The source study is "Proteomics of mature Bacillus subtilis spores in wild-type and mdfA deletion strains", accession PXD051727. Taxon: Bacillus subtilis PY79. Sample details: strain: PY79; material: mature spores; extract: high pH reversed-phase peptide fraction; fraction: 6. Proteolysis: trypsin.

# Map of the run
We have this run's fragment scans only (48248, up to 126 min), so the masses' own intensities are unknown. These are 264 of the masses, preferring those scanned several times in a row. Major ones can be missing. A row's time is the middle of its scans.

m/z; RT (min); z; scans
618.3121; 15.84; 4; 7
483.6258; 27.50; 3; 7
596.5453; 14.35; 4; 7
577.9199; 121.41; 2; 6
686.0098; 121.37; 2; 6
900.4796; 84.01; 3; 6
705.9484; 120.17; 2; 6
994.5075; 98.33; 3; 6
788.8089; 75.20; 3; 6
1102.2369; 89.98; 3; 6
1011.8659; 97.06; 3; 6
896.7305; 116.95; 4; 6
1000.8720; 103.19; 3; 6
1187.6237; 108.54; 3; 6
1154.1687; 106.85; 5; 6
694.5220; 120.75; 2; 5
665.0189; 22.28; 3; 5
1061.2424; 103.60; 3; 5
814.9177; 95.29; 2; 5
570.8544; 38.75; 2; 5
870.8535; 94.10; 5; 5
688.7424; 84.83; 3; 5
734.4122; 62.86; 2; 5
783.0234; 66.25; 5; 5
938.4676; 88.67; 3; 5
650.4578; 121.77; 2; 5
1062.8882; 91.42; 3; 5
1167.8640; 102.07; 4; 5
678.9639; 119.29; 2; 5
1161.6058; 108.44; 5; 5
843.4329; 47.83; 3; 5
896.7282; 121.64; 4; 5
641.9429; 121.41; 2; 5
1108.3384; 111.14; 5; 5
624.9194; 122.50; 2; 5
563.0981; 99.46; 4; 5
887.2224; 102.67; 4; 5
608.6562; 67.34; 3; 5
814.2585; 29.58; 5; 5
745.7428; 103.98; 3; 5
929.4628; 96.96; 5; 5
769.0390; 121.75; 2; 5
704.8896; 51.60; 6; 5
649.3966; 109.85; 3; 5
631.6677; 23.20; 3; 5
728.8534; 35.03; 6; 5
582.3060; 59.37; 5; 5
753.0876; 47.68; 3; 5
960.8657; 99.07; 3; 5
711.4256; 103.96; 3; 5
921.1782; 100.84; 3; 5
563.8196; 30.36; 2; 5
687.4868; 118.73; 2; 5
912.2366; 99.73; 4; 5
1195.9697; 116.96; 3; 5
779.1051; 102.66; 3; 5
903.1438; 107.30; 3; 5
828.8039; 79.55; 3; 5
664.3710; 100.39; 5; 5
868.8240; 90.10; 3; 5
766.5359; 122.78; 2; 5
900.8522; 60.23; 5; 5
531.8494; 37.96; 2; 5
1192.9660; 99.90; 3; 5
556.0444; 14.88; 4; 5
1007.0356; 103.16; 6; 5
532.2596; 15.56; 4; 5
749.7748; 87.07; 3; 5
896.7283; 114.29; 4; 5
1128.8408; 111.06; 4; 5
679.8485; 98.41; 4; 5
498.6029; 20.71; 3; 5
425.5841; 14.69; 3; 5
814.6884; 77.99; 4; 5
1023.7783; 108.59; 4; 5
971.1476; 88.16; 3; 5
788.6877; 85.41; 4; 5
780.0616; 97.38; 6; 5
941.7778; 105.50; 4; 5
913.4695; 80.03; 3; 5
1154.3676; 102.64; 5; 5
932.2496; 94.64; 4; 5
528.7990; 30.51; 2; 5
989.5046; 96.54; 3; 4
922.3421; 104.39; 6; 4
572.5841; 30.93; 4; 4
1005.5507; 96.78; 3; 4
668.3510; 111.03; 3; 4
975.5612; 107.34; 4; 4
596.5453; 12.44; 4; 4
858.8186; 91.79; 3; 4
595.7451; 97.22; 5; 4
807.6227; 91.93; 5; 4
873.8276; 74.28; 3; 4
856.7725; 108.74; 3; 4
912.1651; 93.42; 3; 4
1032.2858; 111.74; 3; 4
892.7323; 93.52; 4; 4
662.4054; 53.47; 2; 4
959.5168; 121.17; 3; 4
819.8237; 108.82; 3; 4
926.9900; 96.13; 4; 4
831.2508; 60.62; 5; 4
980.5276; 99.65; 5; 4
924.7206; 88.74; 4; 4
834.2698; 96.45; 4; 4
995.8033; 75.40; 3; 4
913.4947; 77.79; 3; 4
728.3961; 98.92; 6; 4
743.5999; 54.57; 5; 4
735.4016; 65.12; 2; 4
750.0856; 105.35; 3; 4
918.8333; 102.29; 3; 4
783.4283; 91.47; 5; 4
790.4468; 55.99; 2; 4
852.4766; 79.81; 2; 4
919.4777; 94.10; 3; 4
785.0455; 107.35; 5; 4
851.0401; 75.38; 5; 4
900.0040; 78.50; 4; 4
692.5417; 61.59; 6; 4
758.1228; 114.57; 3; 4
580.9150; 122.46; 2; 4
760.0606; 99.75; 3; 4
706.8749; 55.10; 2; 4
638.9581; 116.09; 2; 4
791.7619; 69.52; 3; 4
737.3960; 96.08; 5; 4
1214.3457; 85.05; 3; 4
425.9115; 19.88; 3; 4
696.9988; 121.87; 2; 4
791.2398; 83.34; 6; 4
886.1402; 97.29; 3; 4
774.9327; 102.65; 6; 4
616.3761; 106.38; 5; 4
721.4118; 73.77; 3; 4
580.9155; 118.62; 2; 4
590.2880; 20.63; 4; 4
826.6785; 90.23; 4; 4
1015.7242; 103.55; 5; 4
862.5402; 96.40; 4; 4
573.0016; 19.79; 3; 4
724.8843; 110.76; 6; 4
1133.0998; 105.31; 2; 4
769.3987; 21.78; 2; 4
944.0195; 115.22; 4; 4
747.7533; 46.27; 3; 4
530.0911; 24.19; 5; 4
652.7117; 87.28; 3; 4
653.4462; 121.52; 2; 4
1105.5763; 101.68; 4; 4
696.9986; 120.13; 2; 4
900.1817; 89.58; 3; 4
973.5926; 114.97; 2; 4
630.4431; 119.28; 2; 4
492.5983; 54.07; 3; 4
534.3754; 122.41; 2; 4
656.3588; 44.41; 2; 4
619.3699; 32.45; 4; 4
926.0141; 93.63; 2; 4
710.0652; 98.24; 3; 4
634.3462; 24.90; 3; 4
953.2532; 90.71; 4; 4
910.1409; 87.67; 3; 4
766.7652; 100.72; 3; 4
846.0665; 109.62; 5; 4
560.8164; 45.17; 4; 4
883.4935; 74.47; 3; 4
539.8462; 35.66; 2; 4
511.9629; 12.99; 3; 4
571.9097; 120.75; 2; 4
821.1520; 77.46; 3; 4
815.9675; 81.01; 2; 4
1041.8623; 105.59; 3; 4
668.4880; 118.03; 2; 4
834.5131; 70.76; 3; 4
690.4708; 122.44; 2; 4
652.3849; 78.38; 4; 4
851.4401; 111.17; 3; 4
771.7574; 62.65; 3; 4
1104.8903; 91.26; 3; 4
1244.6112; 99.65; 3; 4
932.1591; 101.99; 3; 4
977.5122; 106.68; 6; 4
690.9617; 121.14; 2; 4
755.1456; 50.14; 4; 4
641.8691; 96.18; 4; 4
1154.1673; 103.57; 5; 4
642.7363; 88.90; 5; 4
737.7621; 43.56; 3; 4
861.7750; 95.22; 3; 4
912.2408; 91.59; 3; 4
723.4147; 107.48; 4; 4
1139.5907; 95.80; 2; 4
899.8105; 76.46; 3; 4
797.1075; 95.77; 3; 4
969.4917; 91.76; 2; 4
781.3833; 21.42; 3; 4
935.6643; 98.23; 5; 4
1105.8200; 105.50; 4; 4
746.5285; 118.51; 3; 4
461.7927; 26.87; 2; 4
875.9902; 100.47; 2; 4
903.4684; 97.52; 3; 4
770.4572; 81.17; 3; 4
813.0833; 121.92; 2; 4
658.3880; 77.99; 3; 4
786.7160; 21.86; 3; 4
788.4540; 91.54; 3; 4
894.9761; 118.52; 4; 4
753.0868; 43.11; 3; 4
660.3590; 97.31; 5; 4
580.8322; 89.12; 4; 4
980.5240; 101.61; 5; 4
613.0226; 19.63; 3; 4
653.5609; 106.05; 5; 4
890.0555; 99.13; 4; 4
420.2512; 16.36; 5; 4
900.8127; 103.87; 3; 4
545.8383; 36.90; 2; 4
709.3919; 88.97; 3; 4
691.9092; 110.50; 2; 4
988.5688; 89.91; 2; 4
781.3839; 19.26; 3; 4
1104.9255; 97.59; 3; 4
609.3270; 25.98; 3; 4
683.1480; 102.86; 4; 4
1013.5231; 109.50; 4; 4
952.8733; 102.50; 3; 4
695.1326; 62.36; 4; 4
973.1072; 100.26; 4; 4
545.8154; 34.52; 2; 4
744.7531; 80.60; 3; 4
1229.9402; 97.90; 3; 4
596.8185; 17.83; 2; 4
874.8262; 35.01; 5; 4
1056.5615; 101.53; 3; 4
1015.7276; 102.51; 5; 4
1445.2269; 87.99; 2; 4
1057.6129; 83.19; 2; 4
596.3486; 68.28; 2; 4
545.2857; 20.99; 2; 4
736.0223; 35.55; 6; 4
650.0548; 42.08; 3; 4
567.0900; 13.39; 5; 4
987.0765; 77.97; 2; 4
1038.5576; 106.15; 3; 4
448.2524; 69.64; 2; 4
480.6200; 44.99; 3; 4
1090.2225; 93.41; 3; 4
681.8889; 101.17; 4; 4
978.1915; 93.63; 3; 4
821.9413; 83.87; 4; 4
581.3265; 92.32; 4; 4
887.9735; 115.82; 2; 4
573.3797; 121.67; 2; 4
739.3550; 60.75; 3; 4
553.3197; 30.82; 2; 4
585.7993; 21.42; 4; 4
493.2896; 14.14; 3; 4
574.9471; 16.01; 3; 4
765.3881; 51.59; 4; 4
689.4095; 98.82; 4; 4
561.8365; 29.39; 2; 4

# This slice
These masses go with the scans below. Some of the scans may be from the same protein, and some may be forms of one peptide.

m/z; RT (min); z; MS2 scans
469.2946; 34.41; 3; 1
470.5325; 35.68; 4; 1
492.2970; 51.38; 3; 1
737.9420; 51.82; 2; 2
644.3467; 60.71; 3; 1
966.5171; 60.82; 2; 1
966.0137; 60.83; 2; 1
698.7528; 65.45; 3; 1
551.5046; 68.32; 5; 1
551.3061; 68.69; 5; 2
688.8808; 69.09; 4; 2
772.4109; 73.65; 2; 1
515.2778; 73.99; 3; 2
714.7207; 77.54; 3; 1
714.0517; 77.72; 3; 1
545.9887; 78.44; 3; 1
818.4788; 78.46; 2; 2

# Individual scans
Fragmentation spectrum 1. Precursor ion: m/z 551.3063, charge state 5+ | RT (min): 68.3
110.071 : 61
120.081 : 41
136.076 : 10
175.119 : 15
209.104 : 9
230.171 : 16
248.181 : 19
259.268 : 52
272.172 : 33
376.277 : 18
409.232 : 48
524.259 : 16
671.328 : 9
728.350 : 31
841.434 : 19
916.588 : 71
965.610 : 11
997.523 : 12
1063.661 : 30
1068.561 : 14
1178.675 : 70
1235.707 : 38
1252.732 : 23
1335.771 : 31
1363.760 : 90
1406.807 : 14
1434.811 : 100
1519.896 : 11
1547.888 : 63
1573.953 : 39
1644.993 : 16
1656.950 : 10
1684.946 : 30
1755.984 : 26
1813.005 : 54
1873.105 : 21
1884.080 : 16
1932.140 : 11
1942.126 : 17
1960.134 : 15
Fragment annotation: immonium H = 110.071; immonium F = 120.081; y1 = 175.119; internal HA = 209.104; intact tag = 230.171; y2 = 272.172; y3 = 409.232; y4 = 524.259; y5 = 671.328; y6 = 728.350; y7 = 841.434; b4 = 916.588; y9 = 997.523; b5 = 1063.661; y10 = 1068.561; b6 = 1178.675; b7 = 1235.707; a8 = 1335.771; b8 = 1363.760; a9 = 1406.807; b9 = 1434.811; a10 = 1519.896; b10 = 1547.888; a11 = 1656.950; b11 = 1684.946; b12 = 1755.984; b13 = 1813.005
Sequences that fit:
1) (tmt)-K(tmt)TIDFN(deam)GQALHAGVLGFDHPR	0.98

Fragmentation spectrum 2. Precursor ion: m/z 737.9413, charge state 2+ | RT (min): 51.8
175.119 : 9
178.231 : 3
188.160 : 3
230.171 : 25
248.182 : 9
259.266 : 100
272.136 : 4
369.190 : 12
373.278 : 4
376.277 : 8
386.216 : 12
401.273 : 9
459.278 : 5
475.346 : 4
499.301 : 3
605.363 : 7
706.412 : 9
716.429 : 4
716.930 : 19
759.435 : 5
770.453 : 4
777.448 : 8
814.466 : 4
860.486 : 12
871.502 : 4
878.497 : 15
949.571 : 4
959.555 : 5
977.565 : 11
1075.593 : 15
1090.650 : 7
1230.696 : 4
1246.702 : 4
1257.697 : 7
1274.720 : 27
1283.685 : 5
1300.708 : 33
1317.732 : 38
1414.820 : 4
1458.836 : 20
Fragment annotation: intact tag = 230.171; y1 = 376.277; b2 = 459.278; y2 = 475.346; b5 = 814.466
Sequences that fit:
1) (tmt)-TQVQQWVK(tmt)	0.90

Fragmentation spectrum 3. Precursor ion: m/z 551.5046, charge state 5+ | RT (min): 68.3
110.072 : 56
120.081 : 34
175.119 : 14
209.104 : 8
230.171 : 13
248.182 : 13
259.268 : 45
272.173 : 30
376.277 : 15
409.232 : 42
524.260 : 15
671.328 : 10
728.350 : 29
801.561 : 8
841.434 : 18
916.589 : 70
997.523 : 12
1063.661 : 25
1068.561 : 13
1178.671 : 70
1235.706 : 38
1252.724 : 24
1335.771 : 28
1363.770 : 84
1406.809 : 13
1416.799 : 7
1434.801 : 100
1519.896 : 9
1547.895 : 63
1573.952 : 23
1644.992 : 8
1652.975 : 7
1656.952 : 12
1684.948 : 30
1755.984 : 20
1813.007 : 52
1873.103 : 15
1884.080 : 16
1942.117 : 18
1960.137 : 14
Fragment annotation: immonium H = 110.072; immonium F = 120.081; y1 = 175.119; internal HA = 209.104; intact tag = 230.171; y2 = 272.173; y3 = 409.232; y4 = 524.260; y5 = 671.328; y6 = 728.350; b3 = 801.561; y7 = 841.434; b4 = 916.589; y9 = 997.523; b5 = 1063.661; y10 = 1068.561; b7 = 1235.706; a8 = 1335.771; b8 = 1363.770; a9 = 1406.809; b9-H2O = 1416.799; b9 = 1434.801; a10 = 1519.896; b10 = 1547.895; a11 = 1656.952; b11 = 1684.948; b12 = 1755.984; b13 = 1813.007
Sequences that fit:
1) (tmt)-K(tmt)TIDFN(deam)GQALHAGVLGFDHPR selected as M+1	0.90

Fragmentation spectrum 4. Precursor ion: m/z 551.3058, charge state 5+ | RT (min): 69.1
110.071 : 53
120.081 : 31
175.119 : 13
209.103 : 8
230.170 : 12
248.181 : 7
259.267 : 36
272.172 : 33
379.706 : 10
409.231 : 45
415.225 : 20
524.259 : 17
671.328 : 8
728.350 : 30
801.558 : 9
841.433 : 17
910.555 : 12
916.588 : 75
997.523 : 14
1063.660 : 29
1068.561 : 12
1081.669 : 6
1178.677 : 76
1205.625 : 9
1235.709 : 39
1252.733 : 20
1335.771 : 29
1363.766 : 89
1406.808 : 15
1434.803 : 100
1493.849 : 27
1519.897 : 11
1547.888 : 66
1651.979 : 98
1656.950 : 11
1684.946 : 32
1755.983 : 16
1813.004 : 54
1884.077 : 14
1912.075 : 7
The same precursor as scan 1. Recurring here: scan 1's y2, y3, y4, y5, y6, y7, y9 and y10.
Fragment annotation: immonium H = 110.071; immonium F = 120.081; y1 = 175.119; internal HA = 209.103; intact tag = 230.170; y2 = 272.172; y3 = 409.231; y4 = 524.259; y5 = 671.328; y6 = 728.350; b3 = 801.558; y7 = 841.433; b4 = 916.588; y9 = 997.523; b5 = 1063.660; y10 = 1068.561; b6 = 1178.677; y11 = 1205.625; b7 = 1235.709; a8 = 1335.771; b8 = 1363.766; a9 = 1406.808; b9 = 1434.803; a10 = 1519.897; b10 = 1547.888; a11 = 1656.950; b11 = 1684.946; b12 = 1755.983; b13 = 1813.004; a14 = 1884.077; b14 = 1912.075
Sequences that fit:
1) (tmt)-K(tmt)TIDFN(deam)GQALHAGVLGFDHPR	0.98

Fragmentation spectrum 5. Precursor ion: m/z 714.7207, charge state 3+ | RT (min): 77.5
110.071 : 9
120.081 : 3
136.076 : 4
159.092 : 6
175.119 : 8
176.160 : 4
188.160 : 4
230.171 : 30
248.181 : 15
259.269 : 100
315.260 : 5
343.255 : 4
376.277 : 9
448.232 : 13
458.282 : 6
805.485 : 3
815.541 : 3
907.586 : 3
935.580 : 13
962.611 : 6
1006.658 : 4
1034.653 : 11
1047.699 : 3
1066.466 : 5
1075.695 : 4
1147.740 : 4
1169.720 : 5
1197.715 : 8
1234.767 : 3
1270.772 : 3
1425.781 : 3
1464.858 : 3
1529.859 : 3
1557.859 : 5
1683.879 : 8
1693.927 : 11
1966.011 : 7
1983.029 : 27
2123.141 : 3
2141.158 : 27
Fragment annotation: immonium F = 120.081; immonium W = 159.092; y1 = 175.119; intact tag = 230.171; a1 = 315.260; b1 = 343.255; y3 = 448.232; b2 = 458.282; b3 = 815.541; b4 = 962.611; a5 = 1047.699; b5 = 1075.695
Sequences that fit:
1) (tmt)-IDK(tmt)FLASTENDWSR selected as M+2	0.90

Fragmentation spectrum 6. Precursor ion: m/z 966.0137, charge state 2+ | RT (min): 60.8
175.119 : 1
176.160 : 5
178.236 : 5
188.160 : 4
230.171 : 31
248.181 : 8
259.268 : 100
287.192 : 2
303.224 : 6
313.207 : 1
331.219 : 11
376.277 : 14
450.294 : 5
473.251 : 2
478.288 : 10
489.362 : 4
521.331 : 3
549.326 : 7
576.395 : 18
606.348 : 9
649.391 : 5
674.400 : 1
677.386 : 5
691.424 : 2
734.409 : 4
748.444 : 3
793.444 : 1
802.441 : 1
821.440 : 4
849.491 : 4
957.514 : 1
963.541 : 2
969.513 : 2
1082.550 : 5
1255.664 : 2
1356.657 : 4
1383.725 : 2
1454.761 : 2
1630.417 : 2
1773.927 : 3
Fragment annotation: intact tag = 230.171; a1 = 303.224; b1 = 331.219; y1 = 376.277; a2 = 450.294; b2 = 478.288; y2 = 489.362; a3 = 521.331; b3 = 549.326; y3 = 576.395; b4 = 606.348; a5 = 649.391; y4-NH3 = 674.400; b5 = 677.386; y4 = 691.424; b6 = 734.409; y5 = 748.444; a7 = 793.444; b7 = 821.440; y6 = 849.491; precursor-NH3++ = 957.514; y7 = 963.541; b9 = 1082.550
Sequences that fit:
1) (tmt)-TFAGAGSFNTGDSLK(tmt)	0.99

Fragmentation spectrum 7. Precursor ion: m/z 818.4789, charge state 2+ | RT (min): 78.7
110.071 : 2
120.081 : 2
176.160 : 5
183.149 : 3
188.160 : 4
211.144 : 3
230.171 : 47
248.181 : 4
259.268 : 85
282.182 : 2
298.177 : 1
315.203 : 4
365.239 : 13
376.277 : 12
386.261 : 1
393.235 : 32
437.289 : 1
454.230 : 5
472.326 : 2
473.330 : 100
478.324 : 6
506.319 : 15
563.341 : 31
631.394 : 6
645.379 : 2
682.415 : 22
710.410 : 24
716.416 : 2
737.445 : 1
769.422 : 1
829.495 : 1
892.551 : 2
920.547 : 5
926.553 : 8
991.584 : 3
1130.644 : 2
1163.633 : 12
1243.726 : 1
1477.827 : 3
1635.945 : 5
Fragment annotation: immonium F = 120.081; internal PL-CO = 183.149; internal PL = 211.144; intact tag = 230.171; internal PLA = 282.182; a1 = 365.239; y1 = 376.277; b1 = 393.235; internal PLAGD = 454.230; y2 = 473.330; a2 = 478.324; b2 = 506.319; b3 = 563.341; y4 = 645.379; a4 = 682.415; b4 = 710.410; y5 = 716.416; y6 = 829.495; a6 = 892.551; b6 = 920.547; y7 = 926.553; b7 = 991.584; y9 = 1130.644; b9 = 1163.633; y10 = 1243.726; precursor = 1635.945
Sequences that fit:
1) (tmt)-YIGFPLAGDPK(tmt)	0.99

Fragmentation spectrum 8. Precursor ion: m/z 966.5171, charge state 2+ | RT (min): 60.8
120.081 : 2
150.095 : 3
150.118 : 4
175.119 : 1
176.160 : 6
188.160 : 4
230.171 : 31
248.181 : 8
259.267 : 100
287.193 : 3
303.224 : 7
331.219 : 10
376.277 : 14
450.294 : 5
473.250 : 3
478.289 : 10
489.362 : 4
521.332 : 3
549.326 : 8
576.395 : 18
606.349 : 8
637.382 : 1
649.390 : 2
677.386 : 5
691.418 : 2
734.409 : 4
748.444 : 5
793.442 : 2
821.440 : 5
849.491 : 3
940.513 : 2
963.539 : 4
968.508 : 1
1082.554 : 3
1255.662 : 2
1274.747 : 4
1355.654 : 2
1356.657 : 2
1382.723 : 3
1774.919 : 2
Fragment annotation: immonium F = 120.081; intact tag = 230.171; a1 = 303.224; b1 = 331.219; y1 = 376.277; a2 = 450.294; b2 = 478.289; y2 = 489.362; a3 = 521.332; b3 = 549.326; y3 = 576.395; b4 = 606.349; a5 = 649.390; b5 = 677.386; y4 = 691.418; b6 = 734.409; y5 = 748.444; a7 = 793.442; b7 = 821.440; y6 = 849.491; a8 = 940.513; y7 = 963.539; b8 = 968.508; b9 = 1082.554; b12 = 1355.654; b12 M+1 = 1356.657; y12 = 1382.723
Sequences that fit:
1) (tmt)-TFAGAGSFNTGDSLK(tmt) selected as M+1	0.99

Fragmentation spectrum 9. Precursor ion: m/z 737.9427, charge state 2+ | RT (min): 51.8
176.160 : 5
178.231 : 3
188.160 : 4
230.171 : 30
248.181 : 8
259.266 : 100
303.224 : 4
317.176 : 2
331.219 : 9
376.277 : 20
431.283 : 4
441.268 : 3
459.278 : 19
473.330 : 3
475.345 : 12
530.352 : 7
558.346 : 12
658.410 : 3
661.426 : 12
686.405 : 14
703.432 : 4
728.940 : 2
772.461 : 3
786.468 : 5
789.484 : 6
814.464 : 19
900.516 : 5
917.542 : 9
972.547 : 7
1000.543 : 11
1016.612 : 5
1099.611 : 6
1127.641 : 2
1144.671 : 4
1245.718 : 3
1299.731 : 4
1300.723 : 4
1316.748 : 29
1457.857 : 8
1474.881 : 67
The same precursor as scan 2 and at about the same time. Shared peaks include scan 2's b2, b5, y1 and y2.
Fragment annotation: intact tag = 230.171; a1 = 303.224; b1 = 331.219; y1 = 376.277; a2 = 431.283; b2-H2O = 441.268; b2 = 459.278; y2 = 475.345; a3 = 530.352; b3 = 558.346; a4 = 658.410; y3 = 661.426; b4 = 686.405; precursor-H2O++ = 728.940; y4-NH3 = 772.461; a5 = 786.468; y4 = 789.484; b5 = 814.464; y5-NH3 = 900.516; y5 = 917.542; a6 = 972.547; b6 = 1000.543; y6 = 1016.612; b7 = 1099.611; y7-NH3 = 1127.641; y7 = 1144.671; precursor = 1474.881
Sequences that fit:
1) (tmt)-TQVQQWVK(tmt)	0.99

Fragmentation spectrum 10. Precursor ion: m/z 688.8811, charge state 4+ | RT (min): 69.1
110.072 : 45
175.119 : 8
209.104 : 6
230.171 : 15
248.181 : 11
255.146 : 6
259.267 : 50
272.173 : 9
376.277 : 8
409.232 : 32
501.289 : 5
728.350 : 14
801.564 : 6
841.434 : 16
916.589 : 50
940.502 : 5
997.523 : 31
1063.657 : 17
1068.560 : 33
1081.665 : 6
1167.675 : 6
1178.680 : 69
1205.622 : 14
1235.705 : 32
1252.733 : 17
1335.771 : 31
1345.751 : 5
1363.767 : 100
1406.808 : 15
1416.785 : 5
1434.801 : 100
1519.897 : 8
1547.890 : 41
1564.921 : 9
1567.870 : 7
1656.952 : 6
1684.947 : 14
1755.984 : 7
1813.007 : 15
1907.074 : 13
The same neutral mass as scan 1, at another charge. The peaks in common include that scan's b13, y1, y2, y3, y6, y7, y9 and y10.
Fragment annotation: immonium H = 110.072; y1 = 175.119; internal HA = 209.104; intact tag = 230.171; y2-NH3 = 255.146; y2 = 272.173; y3 = 409.232; y6 = 728.350; b3 = 801.564; y7 = 841.434; b4 = 916.589; y8 = 940.502; y9 = 997.523; b5 = 1063.657; y10 = 1068.560; b6 = 1178.680; y11 = 1205.622; b7 = 1235.705; a8 = 1335.771; b8-H2O = 1345.751; b8 = 1363.767; a9 = 1406.808; b9-H2O = 1416.785; b9 = 1434.801; a10 = 1519.897; b10 = 1547.890; a11 = 1656.952; b11 = 1684.947; b12 = 1755.984; b13 = 1813.007
Sequences that fit:
1) (tmt)-K(tmt)TIDFN(deam)GQALHAGVLGFDHPR	0.98

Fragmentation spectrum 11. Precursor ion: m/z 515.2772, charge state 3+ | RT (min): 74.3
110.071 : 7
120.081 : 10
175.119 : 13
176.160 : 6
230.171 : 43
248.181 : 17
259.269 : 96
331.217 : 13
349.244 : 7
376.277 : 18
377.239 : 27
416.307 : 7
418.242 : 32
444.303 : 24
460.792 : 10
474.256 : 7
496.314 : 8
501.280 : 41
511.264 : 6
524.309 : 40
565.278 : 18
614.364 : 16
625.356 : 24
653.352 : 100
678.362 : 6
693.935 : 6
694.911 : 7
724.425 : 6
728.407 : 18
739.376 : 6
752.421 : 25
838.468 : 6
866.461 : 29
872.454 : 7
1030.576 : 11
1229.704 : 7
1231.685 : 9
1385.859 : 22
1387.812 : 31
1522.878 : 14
Fragment annotation: immonium F = 120.081; y1 = 175.119; intact tag = 230.171; a1 = 349.244; b1 = 377.239; y4 = 418.242; a2 = 496.314; y5-CH4SO = 501.280; b2 = 524.309; y5 = 565.278; y6-CH4SO = 614.364; a3 = 625.356; b3 = 653.352; y6 = 678.362; a4 = 724.425; y7-CH4SO = 728.407; b4 = 752.421; a5 = 838.468; b5 = 866.461
Sequences that fit:
1) (tmt)-FFEVNIM(ox)SGVR	0.99

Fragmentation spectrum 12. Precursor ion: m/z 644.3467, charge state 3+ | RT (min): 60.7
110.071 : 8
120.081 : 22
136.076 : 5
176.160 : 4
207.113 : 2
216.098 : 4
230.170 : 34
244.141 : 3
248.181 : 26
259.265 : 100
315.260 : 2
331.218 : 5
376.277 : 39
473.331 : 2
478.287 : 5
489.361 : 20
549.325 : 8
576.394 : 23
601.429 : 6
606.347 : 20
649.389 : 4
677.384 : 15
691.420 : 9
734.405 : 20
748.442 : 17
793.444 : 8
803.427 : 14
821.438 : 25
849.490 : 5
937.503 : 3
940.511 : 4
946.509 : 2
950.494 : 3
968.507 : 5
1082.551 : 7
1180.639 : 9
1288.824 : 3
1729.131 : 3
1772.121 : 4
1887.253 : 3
Same neutral mass as scan 6, at another charge and at about the same time. The peaks in common include scan 6's b7, b9, y1, y2, y3, y4, y5 and y6.
Fragment annotation: immonium F = 120.081; internal NT = 216.098; intact tag = 230.170; b1 = 331.218; y1 = 376.277; b2 = 478.287; y2 = 489.361; b3 = 549.325; y3 = 576.394; b4 = 606.347; a5 = 649.389; b5 = 677.384; y4 = 691.420; b6 = 734.405; y5 = 748.442; a7 = 793.444; b7-H2O = 803.427; b7 = 821.438; y6 = 849.490; a8 = 940.511; y7-NH3 = 946.509; b8-H2O = 950.494; b8 = 968.507; b9 = 1082.551
Sequences that fit:
1) (tmt)-TFAGAGSFNTGDSLK(tmt)	0.99

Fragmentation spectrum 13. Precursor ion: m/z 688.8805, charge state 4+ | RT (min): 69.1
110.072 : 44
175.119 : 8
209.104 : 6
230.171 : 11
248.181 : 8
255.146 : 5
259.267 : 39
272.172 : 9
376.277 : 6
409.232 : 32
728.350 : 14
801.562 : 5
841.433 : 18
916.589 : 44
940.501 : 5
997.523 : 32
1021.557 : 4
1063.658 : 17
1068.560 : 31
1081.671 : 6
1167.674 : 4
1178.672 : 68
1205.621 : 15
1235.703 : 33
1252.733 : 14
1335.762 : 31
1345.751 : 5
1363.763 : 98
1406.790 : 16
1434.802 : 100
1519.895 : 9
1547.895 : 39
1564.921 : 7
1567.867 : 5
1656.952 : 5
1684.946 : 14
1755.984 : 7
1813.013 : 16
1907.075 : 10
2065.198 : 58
Same neutral mass as scan 4, in a different charge state and at about the same time. Recurring here: scan 4's y1, y2, y3, y6, y7, y9, y10 and y11.
Fragment annotation: immonium H = 110.072; y1 = 175.119; internal HA = 209.104; intact tag = 230.171; y2-NH3 = 255.146; y2 = 272.172; y3 = 409.232; y6 = 728.350; b3 = 801.562; y7 = 841.433; b4 = 916.589; y8 = 940.501; y9 = 997.523; b5 = 1063.658; y10 = 1068.560; y11 = 1205.621; b7 = 1235.703; a8 = 1335.762; b8-H2O = 1345.751; b8 = 1363.763; b9 = 1434.802; a10 = 1519.895; b10 = 1547.895; a11 = 1656.952; b11 = 1684.946; b12 = 1755.984; b13 = 1813.013
Sequences that fit:
1) (tmt)-K(tmt)TIDFN(deam)GQALHAGVLGFDHPR	0.95

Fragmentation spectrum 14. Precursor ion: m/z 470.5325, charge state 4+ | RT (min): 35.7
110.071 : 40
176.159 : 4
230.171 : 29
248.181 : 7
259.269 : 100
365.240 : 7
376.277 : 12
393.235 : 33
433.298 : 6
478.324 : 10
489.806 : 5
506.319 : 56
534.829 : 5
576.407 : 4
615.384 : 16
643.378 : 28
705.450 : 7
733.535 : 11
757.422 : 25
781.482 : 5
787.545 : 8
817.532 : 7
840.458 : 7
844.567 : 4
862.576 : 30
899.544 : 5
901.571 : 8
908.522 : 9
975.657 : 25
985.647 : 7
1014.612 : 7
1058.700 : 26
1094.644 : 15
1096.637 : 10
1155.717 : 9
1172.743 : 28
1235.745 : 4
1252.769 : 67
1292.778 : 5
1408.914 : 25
Fragment annotation: immonium H = 110.071; intact tag = 230.171; a1 = 365.240; y1 = 376.277; b1 = 393.235; a2 = 478.324; b2 = 506.319; a3 = 615.384; b3 = 643.378; y2 = 733.535; b4 = 757.422; b5-CH4SO = 840.458; y3-H2O = 844.567; y3 = 862.576; y4 = 975.657; y5-CH4SO = 1058.700; y6-CH4SO = 1172.743
Sequences that fit:
1) (tmt)-YLHNM(ox)IEK(tmt)K(tmt)	0.99

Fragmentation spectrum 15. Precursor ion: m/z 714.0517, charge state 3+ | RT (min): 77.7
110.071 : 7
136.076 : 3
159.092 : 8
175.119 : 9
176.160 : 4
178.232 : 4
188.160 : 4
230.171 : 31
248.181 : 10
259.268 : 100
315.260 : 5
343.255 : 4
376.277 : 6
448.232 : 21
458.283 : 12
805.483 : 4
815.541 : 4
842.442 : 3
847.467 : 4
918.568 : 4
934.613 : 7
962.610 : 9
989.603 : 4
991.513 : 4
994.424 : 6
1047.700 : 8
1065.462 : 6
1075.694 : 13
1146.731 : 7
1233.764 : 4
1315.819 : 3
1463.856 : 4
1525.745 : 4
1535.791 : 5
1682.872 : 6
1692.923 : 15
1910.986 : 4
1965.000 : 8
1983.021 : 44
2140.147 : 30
Fragment annotation: immonium W = 159.092; y1 = 175.119; intact tag = 230.171; a1 = 315.260; b1 = 343.255; y3 = 448.232; b2 = 458.283; b3 = 815.541; a4 = 934.613; b4 = 962.610; y8 = 994.424; a5 = 1047.700; y9 = 1065.462; b5 = 1075.694; b6 = 1146.731; b7 = 1233.764; b9 = 1463.856; y12 = 1682.872; b11 = 1692.923; precursor = 2140.147
Sequences that fit:
1) (tmt)-IDK(tmt)FLASTENDWSR	0.99

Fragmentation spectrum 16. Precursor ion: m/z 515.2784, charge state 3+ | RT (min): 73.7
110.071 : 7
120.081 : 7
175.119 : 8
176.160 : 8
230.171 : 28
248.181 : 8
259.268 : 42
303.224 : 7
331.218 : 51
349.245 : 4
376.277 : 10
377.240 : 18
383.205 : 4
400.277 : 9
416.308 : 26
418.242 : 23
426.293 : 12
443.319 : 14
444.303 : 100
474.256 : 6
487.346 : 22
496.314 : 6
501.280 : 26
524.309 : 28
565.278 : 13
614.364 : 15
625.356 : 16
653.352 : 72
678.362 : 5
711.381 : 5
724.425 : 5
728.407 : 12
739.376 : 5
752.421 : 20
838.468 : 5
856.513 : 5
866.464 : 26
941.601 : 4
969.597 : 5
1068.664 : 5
Same precursor as scan 11. Shared peaks include that scan's b2, b3, b4, b5, y1, y4, y5 and y6.
Fragment annotation: immonium F = 120.081; y1 = 175.119; intact tag = 230.171; a1 = 349.245; b1 = 377.240; y4 = 418.242; a2 = 496.314; y5-CH4SO = 501.280; b2 = 524.309; y5 = 565.278; y6-CH4SO = 614.364; a3 = 625.356; b3 = 653.352; y6 = 678.362; a4 = 724.425; y7-CH4SO = 728.407; b4 = 752.421; a5 = 838.468; b5 = 866.464
Sequences that fit:
1) (tmt)-FFEVNIM(ox)SGVR	0.99

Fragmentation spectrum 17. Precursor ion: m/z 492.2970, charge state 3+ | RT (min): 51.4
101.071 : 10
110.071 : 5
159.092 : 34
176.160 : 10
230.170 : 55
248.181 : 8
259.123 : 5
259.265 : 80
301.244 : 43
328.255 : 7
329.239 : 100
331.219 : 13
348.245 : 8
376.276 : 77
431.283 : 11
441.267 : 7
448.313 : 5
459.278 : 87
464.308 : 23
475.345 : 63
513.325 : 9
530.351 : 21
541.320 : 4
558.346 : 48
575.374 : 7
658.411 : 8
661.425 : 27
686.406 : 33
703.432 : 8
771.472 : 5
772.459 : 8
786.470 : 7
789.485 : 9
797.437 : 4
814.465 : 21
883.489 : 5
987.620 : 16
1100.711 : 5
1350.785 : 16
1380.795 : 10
Same neutral mass as scan 2, in a different charge state and at about the same time. Shared peaks include that scan's b2, b5, y1 and y2.
Fragment annotation: immonium Q = 101.071; immonium W = 159.092; intact tag = 230.170; b1 = 331.219; y1 = 376.276; a2 = 431.283; b2-H2O = 441.267; b2 = 459.278; y2 = 475.345; a3 = 530.351; b3-NH3 = 541.320; b3 = 558.346; a4 = 658.411; y3 = 661.425; b4 = 686.406; y4-H2O = 771.472; y4-NH3 = 772.459; a5 = 786.470; y4 = 789.485; b5-NH3 = 797.437; b5 = 814.465
Sequences that fit:
1) (tmt)-TQVQQWVK(tmt)	0.99

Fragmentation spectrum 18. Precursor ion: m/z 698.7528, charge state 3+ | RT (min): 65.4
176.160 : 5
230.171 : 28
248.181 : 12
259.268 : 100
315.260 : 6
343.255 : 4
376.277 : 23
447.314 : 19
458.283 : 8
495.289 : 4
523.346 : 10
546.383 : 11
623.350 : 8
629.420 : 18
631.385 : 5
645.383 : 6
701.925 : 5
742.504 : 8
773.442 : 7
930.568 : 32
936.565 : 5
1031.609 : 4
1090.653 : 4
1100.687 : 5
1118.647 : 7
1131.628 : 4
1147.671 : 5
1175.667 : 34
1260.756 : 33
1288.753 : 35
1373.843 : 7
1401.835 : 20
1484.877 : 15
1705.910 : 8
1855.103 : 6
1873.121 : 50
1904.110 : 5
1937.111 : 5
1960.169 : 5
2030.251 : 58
Fragment annotation: intact tag = 230.171; a1 = 315.260; b1 = 343.255; y1 = 376.277; y2 = 447.314; b2 = 458.283; y3 = 546.383; y4-CH4SO = 629.420; y5-CH4SO = 742.504; b4 = 930.568; b5 = 1031.609; a6 = 1090.653; y9-CH4SO = 1100.687; b6 = 1118.647; y9-NH3 = 1147.671; b7 = 1175.667; a8 = 1260.756; b8 = 1288.753; a9 = 1373.843; b9 = 1401.835; b10-CH4SO = 1484.877
Sequences that fit:
1) (tmt)-IDK(tmt)DTSGLLM(ox)VAK(tmt)	0.99

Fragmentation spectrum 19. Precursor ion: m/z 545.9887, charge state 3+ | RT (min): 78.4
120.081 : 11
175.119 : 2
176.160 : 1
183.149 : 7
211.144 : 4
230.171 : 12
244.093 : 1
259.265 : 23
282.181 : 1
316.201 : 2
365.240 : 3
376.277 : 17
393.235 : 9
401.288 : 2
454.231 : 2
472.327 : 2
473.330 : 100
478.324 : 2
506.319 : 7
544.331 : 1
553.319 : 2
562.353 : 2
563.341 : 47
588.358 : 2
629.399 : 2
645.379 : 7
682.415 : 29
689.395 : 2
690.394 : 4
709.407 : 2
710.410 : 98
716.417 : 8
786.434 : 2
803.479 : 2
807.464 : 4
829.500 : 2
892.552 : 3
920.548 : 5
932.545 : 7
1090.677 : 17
The same neutral mass as scan 7, in a different charge state and at about the same time. Recurring here: scan 7's b3, b4, b6, y1, y2, y4, y5 and y6.
Fragment annotation: immonium F = 120.081; internal PL-CO = 183.149; internal PL = 211.144; intact tag = 230.171; internal AGD = 244.093; internal PLA = 282.181; a1 = 365.240; y1 = 376.277; b1 = 393.235; internal PLAGD = 454.231; y2 = 473.330; a2 = 478.324; b2 = 506.319; b3 = 563.341; y3 = 588.358; y4 = 645.379; a4 = 682.415; b4 = 710.410; y5 = 716.417; b5 = 807.464; y6 = 829.500; a6 = 892.552; b6 = 920.548
Sequences that fit:
1) (tmt)-YIGFPLAGDPK(tmt)	0.99

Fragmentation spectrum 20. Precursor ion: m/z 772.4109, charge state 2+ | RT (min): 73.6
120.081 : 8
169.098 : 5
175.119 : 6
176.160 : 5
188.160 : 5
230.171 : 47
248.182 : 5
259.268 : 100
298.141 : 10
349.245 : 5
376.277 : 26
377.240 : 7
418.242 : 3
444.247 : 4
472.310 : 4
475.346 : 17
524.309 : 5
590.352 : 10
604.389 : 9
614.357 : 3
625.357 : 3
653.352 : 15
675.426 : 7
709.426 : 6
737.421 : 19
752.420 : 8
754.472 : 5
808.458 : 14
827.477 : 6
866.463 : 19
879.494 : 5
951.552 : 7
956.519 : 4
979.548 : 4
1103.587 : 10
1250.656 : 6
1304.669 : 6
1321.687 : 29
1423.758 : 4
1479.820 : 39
The same neutral mass as scan 11, at another charge. Shared peaks include that scan's b1, b2, b3, b4, b5, y1 and y4.
Fragment annotation: immonium F = 120.081; y1 = 175.119; intact tag = 230.171; a1 = 349.245; b1 = 377.240; y4 = 418.242; b2 = 524.309; a3 = 625.357; b3 = 653.352; b4 = 752.420; y8-CH4SO = 827.477; b5 = 866.463; a6 = 951.552; y9-CH4SO = 956.519; b6 = 979.548; y10-CH4SO = 1103.587
Sequences that fit:
1) (tmt)-FFEVNIM(ox)SGVR	0.99

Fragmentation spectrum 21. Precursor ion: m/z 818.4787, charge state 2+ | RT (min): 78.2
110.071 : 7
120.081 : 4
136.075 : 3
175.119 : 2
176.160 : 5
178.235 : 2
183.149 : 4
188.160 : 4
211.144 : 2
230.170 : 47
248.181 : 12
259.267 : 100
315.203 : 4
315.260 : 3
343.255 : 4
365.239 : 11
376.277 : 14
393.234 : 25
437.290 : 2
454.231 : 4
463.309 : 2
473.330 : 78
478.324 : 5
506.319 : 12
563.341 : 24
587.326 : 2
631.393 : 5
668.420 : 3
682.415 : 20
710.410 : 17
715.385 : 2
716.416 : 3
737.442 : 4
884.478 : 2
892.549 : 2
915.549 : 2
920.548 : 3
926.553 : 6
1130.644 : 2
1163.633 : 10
Same precursor as scan 7. The peaks in common include scan 7's b4, b6, b9, y1, y2, y5, y7 and y9.
Fragment annotation: immonium F = 120.081; immonium Y = 136.075; internal PL-CO = 183.149; internal PL = 211.144; intact tag = 230.170; a1 = 365.239; y1 = 376.277; b1 = 393.234; internal PLAGD = 454.231; y2 = 473.330; a2 = 478.324; b2 = 506.319; b3 = 563.341; a4 = 682.415; b4 = 710.410; y5 = 716.416; a6 = 892.549; b6 = 920.548; y7 = 926.553; y9 = 1130.644; b9 = 1163.633
Sequences that fit:
1) (tmt)-YIGFPLAGDPK(tmt)	0.99

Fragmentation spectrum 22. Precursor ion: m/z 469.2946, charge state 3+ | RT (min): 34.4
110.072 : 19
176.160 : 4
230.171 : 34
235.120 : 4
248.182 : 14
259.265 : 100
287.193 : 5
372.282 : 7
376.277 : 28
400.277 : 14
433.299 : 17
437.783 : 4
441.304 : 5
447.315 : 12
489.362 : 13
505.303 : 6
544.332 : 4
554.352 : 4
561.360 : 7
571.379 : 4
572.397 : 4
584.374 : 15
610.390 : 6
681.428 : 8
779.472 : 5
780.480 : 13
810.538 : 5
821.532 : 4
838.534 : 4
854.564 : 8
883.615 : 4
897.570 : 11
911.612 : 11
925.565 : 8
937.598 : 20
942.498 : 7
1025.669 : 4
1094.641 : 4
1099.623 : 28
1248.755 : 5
Fragment annotation: intact tag = 230.171; y1 = 376.277; y2 = 433.299; b2-CH4SO = 441.304; b2 = 505.303; y3-NH3 = 544.332; y3 = 561.360
Sequences that fit:
1) M(ox)K(tmt)LNLQGK(tmt)	0.55
2) other	0.45

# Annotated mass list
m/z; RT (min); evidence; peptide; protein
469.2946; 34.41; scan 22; M(ox)K(tmt)LNLQGK(tmt) (uncertain); yvaG, if the peptide is right
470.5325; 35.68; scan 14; (tmt)-YLHNM(ox)IEK(tmt)K(tmt); yvaG
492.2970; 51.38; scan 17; (tmt)-TQVQQWVK(tmt); ylyB
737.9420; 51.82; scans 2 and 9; (tmt)-TQVQQWVK(tmt); ylyB
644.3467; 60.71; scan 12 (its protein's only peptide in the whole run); (tmt)-TFAGAGSFNTGDSLK(tmt); gerPA (rests on one peptide)
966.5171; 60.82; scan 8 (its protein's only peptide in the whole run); (tmt)-TFAGAGSFNTGDSLK(tmt) selected as M+1; gerPA (rests on one peptide)
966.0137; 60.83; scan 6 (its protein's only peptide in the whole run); (tmt)-TFAGAGSFNTGDSLK(tmt); gerPA (rests on one peptide)
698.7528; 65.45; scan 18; (tmt)-IDK(tmt)DTSGLLM(ox)VAK(tmt); ylyB
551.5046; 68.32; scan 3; (tmt)-K(tmt)TIDFN(deam)GQALHAGVLGFDHPR selected as M+1; ylyB
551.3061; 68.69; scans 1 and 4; (tmt)-K(tmt)TIDFN(deam)GQALHAGVLGFDHPR; ylyB
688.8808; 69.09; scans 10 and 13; (tmt)-K(tmt)TIDFN(deam)GQALHAGVLGFDHPR; ylyB
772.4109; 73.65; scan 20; (tmt)-FFEVNIM(ox)SGVR; yvaG
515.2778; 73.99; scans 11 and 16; (tmt)-FFEVNIM(ox)SGVR; yvaG
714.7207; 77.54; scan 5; (tmt)-IDK(tmt)FLASTENDWSR selected as M+2; ylyB
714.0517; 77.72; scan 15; (tmt)-IDK(tmt)FLASTENDWSR; ylyB
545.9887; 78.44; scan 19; (tmt)-YIGFPLAGDPK(tmt); ylyB
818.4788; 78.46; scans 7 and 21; (tmt)-YIGFPLAGDPK(tmt); ylyB

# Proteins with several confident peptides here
- Scans 1, 2, 3, 4, 5, 7, 9, 10, 13, 15, 17, 18, 19 and 21: 5 peptides of Uncharacterized RNA pseudouridine synthase YlyB (ylyB, Q45480). These scans cover residues 17-38, 137-149, 242-252 and 257-277 of its 303 residues.
- Scans 11, 14, 16 and 20: 2 peptides of Uncharacterized oxidoreductase YvaG (yvaG, O32229). These scans cover residues 109-119 and 124-132 of its 264 residues. Scan 22 may belong here too.